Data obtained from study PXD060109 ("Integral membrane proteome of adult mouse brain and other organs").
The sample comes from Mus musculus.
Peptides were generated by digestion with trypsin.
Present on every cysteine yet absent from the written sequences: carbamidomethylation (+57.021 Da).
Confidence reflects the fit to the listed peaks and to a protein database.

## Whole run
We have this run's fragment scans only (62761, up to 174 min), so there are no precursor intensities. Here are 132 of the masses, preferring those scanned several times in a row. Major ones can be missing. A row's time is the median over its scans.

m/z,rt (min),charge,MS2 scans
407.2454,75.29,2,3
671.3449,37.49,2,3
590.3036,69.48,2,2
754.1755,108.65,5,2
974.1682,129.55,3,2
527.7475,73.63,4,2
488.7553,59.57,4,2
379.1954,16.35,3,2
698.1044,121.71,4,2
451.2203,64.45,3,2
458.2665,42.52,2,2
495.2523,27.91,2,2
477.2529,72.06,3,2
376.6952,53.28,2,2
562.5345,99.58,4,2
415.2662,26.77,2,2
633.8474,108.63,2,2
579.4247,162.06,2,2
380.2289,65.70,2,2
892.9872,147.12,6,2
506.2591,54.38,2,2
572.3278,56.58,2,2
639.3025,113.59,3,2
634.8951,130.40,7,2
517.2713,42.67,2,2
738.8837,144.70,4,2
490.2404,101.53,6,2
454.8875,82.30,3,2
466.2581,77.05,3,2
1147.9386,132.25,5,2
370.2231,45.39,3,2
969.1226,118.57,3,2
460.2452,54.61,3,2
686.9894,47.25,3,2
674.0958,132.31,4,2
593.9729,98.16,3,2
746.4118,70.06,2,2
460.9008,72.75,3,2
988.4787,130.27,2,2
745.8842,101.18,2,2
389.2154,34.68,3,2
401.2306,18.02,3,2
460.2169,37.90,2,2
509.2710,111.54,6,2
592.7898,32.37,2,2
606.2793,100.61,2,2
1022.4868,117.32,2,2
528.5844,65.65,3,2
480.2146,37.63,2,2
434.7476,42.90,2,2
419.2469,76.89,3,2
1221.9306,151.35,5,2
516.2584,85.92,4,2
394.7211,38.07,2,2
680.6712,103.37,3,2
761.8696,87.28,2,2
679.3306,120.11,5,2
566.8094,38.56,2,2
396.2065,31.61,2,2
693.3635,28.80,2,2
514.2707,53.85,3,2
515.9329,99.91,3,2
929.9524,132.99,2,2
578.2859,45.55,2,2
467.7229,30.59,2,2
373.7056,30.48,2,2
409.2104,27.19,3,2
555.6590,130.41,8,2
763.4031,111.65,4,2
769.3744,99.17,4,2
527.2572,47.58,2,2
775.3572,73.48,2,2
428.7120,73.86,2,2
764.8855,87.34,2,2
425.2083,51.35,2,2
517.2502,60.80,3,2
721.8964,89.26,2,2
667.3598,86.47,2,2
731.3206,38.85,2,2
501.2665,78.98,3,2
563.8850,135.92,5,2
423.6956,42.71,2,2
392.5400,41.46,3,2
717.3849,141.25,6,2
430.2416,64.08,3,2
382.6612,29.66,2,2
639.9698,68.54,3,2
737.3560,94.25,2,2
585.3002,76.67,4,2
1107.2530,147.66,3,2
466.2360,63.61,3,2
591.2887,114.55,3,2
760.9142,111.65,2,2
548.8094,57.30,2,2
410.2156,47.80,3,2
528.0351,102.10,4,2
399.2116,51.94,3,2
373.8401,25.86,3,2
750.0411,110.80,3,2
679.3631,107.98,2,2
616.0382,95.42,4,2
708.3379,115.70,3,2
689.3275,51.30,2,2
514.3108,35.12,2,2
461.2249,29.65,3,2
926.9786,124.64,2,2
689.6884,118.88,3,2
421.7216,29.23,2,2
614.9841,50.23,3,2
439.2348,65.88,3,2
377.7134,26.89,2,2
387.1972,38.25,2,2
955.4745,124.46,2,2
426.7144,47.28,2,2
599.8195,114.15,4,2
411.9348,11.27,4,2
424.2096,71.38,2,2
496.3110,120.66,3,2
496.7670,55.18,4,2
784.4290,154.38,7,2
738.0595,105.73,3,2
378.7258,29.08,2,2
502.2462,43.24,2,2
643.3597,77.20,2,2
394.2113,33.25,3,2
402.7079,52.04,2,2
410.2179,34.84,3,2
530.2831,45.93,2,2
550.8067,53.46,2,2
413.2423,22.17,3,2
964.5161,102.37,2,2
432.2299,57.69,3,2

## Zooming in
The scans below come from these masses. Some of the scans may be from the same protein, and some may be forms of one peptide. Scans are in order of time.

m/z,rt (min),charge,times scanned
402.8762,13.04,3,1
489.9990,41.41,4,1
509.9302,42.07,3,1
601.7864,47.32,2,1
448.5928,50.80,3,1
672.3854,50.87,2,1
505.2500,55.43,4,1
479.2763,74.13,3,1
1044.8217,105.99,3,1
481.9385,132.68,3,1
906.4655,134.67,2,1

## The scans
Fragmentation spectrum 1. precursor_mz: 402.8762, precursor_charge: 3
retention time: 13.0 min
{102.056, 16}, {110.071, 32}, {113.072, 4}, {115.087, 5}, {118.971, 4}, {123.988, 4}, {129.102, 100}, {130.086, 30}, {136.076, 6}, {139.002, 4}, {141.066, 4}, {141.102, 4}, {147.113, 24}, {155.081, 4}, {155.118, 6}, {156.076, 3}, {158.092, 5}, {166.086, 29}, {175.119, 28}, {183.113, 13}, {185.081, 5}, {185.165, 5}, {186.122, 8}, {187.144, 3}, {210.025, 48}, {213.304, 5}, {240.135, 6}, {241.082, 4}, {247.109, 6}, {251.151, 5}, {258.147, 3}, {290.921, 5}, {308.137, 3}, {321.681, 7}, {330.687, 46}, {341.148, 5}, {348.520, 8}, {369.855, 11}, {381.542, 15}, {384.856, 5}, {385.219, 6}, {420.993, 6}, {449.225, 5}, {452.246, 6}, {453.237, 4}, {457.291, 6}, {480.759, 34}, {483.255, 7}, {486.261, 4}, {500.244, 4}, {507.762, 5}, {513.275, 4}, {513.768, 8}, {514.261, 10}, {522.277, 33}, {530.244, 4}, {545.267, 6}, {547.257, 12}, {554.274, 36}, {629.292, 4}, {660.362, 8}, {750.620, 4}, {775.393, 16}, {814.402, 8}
Annotated peaks: 102.056 immonium E; 129.102 y1-H2O; 130.086 y1-NH3; 147.113 y1; 183.113 b2-CH4SO; 240.135 b3-CH4SO; 247.109 b2; 258.147 y2-H2O; 321.681 y5-H2O(2+); 330.687 y5(2+); 369.855 y9(3+); 381.542 prec-CH4SO(3+); 385.219 int ERV; 452.246 y7(2+); 480.759 y8(2+); 483.255 b5-CH4SO; 500.244 int DERV; 514.261 int ERVE; 522.277 y9-CH4SO(2+); 545.267 y9-H2O(2+); 547.257 b5; 554.274 y9(2+); 660.362 y5; 775.393 y6
Assignment: VM[Oxidation]GKDERVEK
Confidence in the match: 0.99
From: Sodium channel protein type 7 subunit alpha (Scn7a, B1AYL1)

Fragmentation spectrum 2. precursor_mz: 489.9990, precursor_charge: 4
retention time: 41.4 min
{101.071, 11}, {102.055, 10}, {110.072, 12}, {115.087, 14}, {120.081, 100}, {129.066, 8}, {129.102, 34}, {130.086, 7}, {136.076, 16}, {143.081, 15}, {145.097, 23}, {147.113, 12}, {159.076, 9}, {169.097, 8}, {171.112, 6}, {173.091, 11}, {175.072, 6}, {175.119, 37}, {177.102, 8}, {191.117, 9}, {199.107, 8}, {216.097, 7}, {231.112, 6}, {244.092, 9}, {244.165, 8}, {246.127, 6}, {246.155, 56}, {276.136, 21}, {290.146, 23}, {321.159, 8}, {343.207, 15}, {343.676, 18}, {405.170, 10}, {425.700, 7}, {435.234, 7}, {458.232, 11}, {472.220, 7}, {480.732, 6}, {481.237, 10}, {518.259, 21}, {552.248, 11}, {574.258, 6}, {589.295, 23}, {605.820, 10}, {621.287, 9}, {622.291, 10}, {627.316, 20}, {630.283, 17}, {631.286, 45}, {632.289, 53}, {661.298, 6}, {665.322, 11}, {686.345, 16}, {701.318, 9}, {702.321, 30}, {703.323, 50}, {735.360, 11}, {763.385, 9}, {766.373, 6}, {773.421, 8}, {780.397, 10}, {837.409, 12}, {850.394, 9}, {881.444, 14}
Annotated peaks: 101.071 immonium Q; 175.119 y1; 191.117 b3-NH3(2+); 290.146 y2; 343.676 y6(2+); 405.170 y3; 435.234 b7(2+); 518.259 y4; 589.295 y5; 627.316 b5; 686.345 y6
Assignment: LRQNDKNVSDTPAIDDR
Confidence in the match: 0.99
From: Sodium channel protein type 7 subunit alpha (Scn7a, B1AYL1)

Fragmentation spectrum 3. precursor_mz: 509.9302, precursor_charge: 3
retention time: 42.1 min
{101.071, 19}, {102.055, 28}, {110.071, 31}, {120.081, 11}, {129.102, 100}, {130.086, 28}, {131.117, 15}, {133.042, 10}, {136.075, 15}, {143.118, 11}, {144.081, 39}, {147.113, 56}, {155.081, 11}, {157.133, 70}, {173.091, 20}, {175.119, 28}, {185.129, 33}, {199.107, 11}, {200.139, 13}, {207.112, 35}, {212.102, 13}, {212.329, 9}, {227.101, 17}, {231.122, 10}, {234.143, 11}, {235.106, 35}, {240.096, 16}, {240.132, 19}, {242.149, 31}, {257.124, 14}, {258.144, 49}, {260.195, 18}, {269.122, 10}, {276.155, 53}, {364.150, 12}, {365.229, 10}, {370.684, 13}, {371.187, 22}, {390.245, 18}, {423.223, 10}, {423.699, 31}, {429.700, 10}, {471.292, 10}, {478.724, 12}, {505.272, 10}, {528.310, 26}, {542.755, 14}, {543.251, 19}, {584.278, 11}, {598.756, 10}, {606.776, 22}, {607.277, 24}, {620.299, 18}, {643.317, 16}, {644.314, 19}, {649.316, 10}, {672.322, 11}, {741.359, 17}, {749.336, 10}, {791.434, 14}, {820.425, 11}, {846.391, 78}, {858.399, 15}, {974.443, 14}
Annotated peaks: 101.071 immonium Q; 102.055 immonium E; 157.133 a2; 175.119 y1; 185.129 b2; 390.245 y3; 423.699 y7(2+); 478.724 y8-H2O(2+); 505.272 y4; 542.755 y9-H2O(2+); 543.251 y9-NH3(2+); 606.776 y10-H2O(2+); 607.277 y10-NH3(2+); 620.299 y5; 672.322 y11(2+); 749.336 y6; 846.391 y7; 974.443 y8
Assignment: ALLQQQPEDDSKR
Confidence in the match: 0.99
From: Signal recognition particle subunit SRP68 (Srp68, Q8BMA6)

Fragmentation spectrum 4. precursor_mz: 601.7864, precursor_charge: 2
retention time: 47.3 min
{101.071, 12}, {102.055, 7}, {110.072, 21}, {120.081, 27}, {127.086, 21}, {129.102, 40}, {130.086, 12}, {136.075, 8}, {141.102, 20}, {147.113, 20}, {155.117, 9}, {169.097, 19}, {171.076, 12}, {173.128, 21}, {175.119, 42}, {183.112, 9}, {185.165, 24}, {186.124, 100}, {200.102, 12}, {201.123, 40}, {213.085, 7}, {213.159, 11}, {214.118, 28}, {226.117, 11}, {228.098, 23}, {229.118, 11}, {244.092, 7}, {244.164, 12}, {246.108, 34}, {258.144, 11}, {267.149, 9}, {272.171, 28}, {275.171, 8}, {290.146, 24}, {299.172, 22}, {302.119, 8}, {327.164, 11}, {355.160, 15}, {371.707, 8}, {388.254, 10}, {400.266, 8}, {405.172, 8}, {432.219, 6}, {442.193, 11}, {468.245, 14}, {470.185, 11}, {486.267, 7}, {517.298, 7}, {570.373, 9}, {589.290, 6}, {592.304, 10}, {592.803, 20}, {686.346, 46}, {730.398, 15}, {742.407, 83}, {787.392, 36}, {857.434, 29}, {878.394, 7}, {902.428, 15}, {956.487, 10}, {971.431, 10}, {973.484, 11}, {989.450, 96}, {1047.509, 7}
Relative to scan 2, the neutral mass is about 754.41 Da lighter. The peaks in common include that scan's y1, y2, y3, y5 and y6.
Annotated peaks: 175.119 y1; 186.124 a2; 214.118 b2; 290.146 y2; 405.172 y3; 589.290 y5; 686.346 y6; 787.392 y7; 902.428 y8; 971.431 y9-H2O; 989.450 y9
Assignment: NVSDTPAIDDR
Confidence in the match: 0.99
From: Sodium channel protein type 7 subunit alpha (Scn7a, B1AYL1)

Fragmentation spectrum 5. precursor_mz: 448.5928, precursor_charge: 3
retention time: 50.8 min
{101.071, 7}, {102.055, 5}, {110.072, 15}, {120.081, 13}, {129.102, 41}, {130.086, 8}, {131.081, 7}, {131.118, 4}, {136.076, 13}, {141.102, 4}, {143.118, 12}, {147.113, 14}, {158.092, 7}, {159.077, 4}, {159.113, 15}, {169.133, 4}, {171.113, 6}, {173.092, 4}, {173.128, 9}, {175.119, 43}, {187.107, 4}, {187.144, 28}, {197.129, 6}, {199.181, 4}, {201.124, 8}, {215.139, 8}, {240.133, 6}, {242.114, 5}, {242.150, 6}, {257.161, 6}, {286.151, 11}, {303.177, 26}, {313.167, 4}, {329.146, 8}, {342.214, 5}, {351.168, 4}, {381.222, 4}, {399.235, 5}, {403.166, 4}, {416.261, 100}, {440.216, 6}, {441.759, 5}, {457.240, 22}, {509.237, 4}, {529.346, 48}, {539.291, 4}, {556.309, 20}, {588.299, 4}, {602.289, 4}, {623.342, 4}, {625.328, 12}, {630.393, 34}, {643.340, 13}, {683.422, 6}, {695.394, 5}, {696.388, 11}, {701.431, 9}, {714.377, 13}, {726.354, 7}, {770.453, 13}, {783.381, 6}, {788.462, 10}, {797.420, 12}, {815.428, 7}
Annotated peaks: 101.071 immonium Q; 102.055 immonium E; 120.081 b2-H2O(2+); 131.081 int SA-CO; 143.118 int AV-CO; 158.092 y1-NH3; 159.077 int SA; 159.113 int VS-CO; 171.113 int AV; 173.092 int AT; 175.119 y1; 187.107 int VS; 187.144 int TI-CO; 197.129 int TI-H2O; 215.139 int TI; 240.133 b2-NH3; 242.150 int IQ; 257.161 b2; 286.151 y2-NH3; 303.177 y2; 313.167 b6-H2O(2+); 329.146 int QEA; 342.214 y6-H2O(2+); 399.235 y3-NH3; 416.261 y3; 440.216 b4-NH3; 457.240 b4; 529.346 y4; 556.309 b5; 625.328 b6-H2O; 630.393 y5; 643.340 b6; 683.422 y6-H2O; 701.431 y6; 714.377 b7; 770.453 y7-H2O; 788.462 y7; 797.420 b8-H2O; 815.428 b8
Assignment: KQEAVSATIIQR
Confidence in the match: 0.99
From: Sodium channel protein type 7 subunit alpha (Scn7a, B1AYL1)

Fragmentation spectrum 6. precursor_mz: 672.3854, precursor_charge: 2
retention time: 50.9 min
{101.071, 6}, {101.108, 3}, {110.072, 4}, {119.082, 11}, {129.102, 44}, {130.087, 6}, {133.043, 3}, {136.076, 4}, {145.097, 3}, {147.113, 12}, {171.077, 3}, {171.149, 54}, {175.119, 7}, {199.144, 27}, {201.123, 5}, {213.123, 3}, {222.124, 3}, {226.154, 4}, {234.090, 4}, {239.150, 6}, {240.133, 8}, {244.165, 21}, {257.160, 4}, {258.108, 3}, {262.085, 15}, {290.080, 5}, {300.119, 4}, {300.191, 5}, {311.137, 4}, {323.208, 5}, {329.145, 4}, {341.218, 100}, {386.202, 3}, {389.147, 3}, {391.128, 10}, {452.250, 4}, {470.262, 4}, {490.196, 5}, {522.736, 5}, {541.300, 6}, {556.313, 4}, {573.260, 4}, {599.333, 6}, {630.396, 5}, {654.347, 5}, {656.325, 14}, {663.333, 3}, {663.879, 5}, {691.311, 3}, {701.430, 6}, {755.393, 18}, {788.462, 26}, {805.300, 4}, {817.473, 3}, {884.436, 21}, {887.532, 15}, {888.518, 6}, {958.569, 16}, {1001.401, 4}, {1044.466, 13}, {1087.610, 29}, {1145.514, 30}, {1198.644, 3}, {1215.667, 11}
Same neutral mass as scan 5, at another charge and at about the same time. Shared peaks include scan 5's b2, b5, y1, y5, y6 and y7.
Annotated peaks: 101.071 immonium Q; 101.108 a1; 175.119 y1; 239.150 b2-H2O; 240.133 b2-NH3; 257.160 b2; 311.137 int QEA-H2O; 329.145 int QEA; 386.202 b3; 556.313 b5; 599.333 y11-H2O(2+); 630.396 y5; 663.879 prec-NH3(2+); 701.430 y6; 788.462 y7; 887.532 y8; 958.569 y9; 1087.610 y10; 1198.644 y11-NH3; 1215.667 y11
Assignment: KQEAVSATIIQR
Confidence in the match: 0.99
From: Sodium channel protein type 7 subunit alpha (Scn7a, B1AYL1)

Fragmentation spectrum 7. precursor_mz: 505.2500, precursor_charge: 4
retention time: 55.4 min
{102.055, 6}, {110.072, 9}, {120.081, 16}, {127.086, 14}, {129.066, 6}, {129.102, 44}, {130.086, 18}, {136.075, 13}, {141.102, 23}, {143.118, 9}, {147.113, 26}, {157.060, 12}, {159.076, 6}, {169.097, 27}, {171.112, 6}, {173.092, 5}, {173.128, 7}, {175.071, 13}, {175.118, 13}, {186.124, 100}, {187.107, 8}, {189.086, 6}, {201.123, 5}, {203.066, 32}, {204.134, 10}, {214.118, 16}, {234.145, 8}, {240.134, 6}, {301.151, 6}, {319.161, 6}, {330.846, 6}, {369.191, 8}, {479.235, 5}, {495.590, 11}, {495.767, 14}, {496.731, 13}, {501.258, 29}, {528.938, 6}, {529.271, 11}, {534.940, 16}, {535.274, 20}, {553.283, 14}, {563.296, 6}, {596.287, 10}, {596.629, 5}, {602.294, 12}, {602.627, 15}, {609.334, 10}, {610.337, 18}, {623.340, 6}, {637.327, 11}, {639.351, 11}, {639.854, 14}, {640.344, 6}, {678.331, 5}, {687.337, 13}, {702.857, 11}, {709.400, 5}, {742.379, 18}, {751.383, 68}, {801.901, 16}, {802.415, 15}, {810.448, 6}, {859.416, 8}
Annotated peaks: 129.102 y1-H2O; 130.086 y1-NH3; 141.102 int PA-CO; 147.113 y1; 169.097 int PA; 175.071 int SD-CO; 186.124 a2; 187.107 int VS; 189.086 int TS; 203.066 int SD; 214.118 b2; 234.145 y2; 301.151 b3; 330.846 y8(3+); 369.191 y9(3+); 495.767 y8(2+); 501.258 y13(3+); 534.940 y14(3+); 535.274 y14(3+) isotope; 553.283 y9(2+); 602.294 y16(3+); 602.627 y16(3+) isotope; 678.331 y6; 702.857 y12(2+); 742.379 y13-H2O(2+); 751.383 y13(2+); 801.901 y14(2+); 859.416 y15(2+)
Assignment: NVSDTPAIDDRRDDLTSK
Confidence in the match: 0.99
From: Sodium channel protein type 7 subunit alpha (Scn7a, B1AYL1)

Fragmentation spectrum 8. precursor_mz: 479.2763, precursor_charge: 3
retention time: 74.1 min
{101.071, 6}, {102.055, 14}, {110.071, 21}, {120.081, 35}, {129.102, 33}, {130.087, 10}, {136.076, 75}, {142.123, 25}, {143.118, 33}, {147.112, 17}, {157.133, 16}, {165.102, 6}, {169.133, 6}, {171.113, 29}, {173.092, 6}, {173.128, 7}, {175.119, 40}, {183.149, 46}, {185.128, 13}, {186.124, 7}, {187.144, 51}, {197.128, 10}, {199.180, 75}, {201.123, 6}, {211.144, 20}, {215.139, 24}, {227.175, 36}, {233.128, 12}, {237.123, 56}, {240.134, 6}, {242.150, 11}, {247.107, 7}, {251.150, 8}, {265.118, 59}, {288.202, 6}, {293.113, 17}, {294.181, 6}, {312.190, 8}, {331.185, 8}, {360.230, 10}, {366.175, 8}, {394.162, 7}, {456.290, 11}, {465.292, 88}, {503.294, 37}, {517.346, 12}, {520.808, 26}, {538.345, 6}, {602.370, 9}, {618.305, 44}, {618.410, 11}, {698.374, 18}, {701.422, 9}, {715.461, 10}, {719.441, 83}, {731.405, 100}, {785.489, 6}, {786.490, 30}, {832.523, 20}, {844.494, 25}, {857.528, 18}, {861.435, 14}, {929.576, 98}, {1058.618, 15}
Annotated peaks: 102.055 immonium E; 136.076 immonium Y; 175.119 y1; 187.144 a2; 197.128 b2-H2O; 215.139 b2; 294.181 int PIT-H2O; 312.190 int PIT; 394.162 int TYE; 456.290 y8-H2O(2+); 465.292 y8(2+); 517.346 y4; 520.808 y9-H2O(2+); 719.441 y6; 832.523 y7; 929.576 y8; 1058.618 y9
Assignment: ITYEPITTTLKR
Confidence in the match: 0.99
From: Sodium channel protein type 7 subunit alpha (Scn7a, B1AYL1)

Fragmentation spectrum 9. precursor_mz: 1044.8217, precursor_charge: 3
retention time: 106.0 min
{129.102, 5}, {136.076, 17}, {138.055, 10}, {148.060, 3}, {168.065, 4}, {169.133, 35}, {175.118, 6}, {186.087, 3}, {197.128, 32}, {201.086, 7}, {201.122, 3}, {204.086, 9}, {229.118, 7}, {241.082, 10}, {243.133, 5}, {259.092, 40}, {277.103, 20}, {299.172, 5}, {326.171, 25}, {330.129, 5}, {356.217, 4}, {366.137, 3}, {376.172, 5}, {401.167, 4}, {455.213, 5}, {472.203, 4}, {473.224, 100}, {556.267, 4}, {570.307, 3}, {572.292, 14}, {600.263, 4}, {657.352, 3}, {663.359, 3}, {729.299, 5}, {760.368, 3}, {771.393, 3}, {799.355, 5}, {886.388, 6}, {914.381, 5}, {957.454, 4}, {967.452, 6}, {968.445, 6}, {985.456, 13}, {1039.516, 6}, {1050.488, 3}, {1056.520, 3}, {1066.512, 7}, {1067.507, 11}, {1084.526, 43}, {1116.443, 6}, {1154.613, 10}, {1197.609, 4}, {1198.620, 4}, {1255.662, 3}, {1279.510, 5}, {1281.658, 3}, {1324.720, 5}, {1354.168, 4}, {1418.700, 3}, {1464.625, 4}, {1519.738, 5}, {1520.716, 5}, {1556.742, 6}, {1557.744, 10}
Annotated peaks: 136.076 immonium Y; 148.060 y1; 169.133 int VP-CO; 186.087 int NA; 197.128 int VP; 201.086 b2; 201.122 int VE-CO; 229.118 int VE; 259.092 y2-H2O; 277.103 y2; 326.171 int PVE; 330.129 b3; 376.172 y3; 401.167 b4; 455.213 y4-H2O; 472.203 b5; 473.224 y4; 572.292 y5; 600.263 b6; 729.299 b7; 886.388 a9; 914.381 b9; 1116.443 b11; 1279.510 b12; 1556.742 y14; 1557.744 y14 isotope
Assignment: AEEAAQENASDYLAIPSENKENSVVPVEE
Confidence in the match: 0.99
From: Sodium channel regulatory subunit beta-3 (Scn3b, Q8BHK2)

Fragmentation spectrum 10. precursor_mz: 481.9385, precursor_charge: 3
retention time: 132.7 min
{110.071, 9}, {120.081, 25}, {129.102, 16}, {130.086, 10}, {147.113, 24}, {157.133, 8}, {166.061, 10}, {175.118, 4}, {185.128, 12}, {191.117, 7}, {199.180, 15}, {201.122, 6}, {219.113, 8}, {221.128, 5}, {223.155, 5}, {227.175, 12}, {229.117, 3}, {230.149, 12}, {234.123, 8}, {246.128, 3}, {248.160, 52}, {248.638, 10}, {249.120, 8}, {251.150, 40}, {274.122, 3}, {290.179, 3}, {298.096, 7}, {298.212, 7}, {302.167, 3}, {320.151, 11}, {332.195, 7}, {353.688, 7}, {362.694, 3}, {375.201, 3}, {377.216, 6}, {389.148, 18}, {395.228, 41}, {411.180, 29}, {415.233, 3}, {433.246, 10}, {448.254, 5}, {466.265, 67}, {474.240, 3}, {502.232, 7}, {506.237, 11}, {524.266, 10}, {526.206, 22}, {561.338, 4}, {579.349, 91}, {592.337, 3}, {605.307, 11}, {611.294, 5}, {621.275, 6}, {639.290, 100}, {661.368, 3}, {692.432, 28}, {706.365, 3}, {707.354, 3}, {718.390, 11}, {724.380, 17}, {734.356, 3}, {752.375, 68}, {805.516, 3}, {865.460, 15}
Annotated peaks: 110.071 immonium H; 120.081 immonium F; 129.102 y1-H2O; 130.086 y1-NH3; 147.113 y1; 157.133 int LA-CO; 185.128 int LA; 191.117 int AF-CO; 199.180 int IL-CO; 201.122 int LD-CO; 219.113 int AF; 221.128 int FT-CO; 223.155 a2; 227.175 int IL; 229.117 int LD; 230.149 y2-H2O; 246.128 int CL-CO; 248.160 y2; 249.120 int FT; 251.150 b2; 274.122 int CL; 290.179 y5(2+); 298.096 int HC; 298.212 int LLA; 320.151 b5(2+); 332.195 int LAF; 377.216 y3-H2O; 389.148 int CLD; 395.228 y3; 411.180 b3; 433.246 int LAFT; 448.254 y4-H2O; 466.265 y4; 502.232 int CLDI; 524.266 b4; 526.206 int HCLD; 561.338 y5-H2O; 579.349 y5; 611.294 a5; 621.275 b5-H2O; 639.290 b5; 692.432 y6; 724.380 a6; 752.375 b6; 805.516 y7; 865.460 b7
Assignment: IHCLDILLAFTK
Confidence in the match: 0.99
From: Sodium channel protein type 7 subunit alpha (Scn7a, B1AYL1)

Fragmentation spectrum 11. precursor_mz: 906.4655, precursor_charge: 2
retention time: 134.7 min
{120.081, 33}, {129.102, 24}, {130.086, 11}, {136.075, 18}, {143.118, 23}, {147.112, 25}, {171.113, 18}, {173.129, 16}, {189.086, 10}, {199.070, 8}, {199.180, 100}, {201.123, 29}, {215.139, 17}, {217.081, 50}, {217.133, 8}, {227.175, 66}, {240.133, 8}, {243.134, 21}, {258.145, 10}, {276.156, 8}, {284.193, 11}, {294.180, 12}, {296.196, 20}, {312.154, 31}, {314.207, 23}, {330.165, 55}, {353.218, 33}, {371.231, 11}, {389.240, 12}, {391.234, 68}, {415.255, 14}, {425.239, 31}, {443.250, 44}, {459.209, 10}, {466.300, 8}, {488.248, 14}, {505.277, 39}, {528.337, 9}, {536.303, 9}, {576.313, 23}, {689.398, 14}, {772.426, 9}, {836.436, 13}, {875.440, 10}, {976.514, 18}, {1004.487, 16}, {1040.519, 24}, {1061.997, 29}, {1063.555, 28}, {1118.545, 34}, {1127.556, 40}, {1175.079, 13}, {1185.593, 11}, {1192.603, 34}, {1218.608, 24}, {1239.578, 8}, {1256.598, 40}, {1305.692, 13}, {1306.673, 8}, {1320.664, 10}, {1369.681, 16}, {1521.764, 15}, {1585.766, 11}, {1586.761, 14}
Annotated peaks: 120.081 immonium F; 129.102 y1-H2O; 130.086 y1-NH3; 147.112 y1; 173.129 int LS-CO; 189.086 int SE-CO; 199.070 int SE-H2O; 199.180 a2; 201.123 int LS; 215.139 int EI-CO; 217.081 int SE; 227.175 b2; 243.134 int EI; 294.180 y2; 296.196 b3-H2O; 312.154 int LSE-H2O; 314.207 b3; 330.165 int LSE; 391.234 y3; 415.255 a4; 425.239 b4-H2O; 443.250 b4; 459.209 int SEIE; 488.248 y4-NH3; 505.277 y4; 576.313 y5; 689.398 y6; 836.436 y7; 1040.519 y9; 1063.555 y10-CH4SO; 1127.556 y10; 1192.603 y11-CH4SO; 1218.608 b11-H2O; 1239.578 y11-NH3; 1256.598 y11; 1369.681 y12; 1521.764 y14-CH4SO; 1585.766 y14; 1586.761 y14 isotope
Assignment: ILSEIESGFM[Oxidation]LANPFK
Confidence in the match: 0.99
From: Sodium channel protein type 7 subunit alpha (Scn7a, B1AYL1)

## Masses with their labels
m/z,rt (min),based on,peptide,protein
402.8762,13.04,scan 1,VM[Oxidation]GKDERVEK,Scn7a
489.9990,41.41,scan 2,LRQNDKNVSDTPAIDDR,Scn7a
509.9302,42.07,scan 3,ALLQQQPEDDSKR,Srp68
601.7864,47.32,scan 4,NVSDTPAIDDR,Scn7a
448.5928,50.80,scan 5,KQEAVSATIIQR,Scn7a
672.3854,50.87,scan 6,KQEAVSATIIQR,Scn7a
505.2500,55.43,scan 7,NVSDTPAIDDRRDDLTSK,Scn7a
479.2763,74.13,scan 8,ITYEPITTTLKR,Scn7a
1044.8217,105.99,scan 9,AEEAAQENASDYLAIPSENKENSVVPVEE,Scn3b
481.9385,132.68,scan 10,IHCLDILLAFTK,Scn7a
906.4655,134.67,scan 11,ILSEIESGFM[Oxidation]LANPFK,Scn7a

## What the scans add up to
- Scans 1, 2, 4, 5, 6, 7, 8, 10 and 11: 8 peptides of Sodium channel protein type 7 subunit alpha (Scn7a, B1AYL1). These scans cover residues 1572-1583, 1585-1634 and 1641-1664 of its 1681 residues.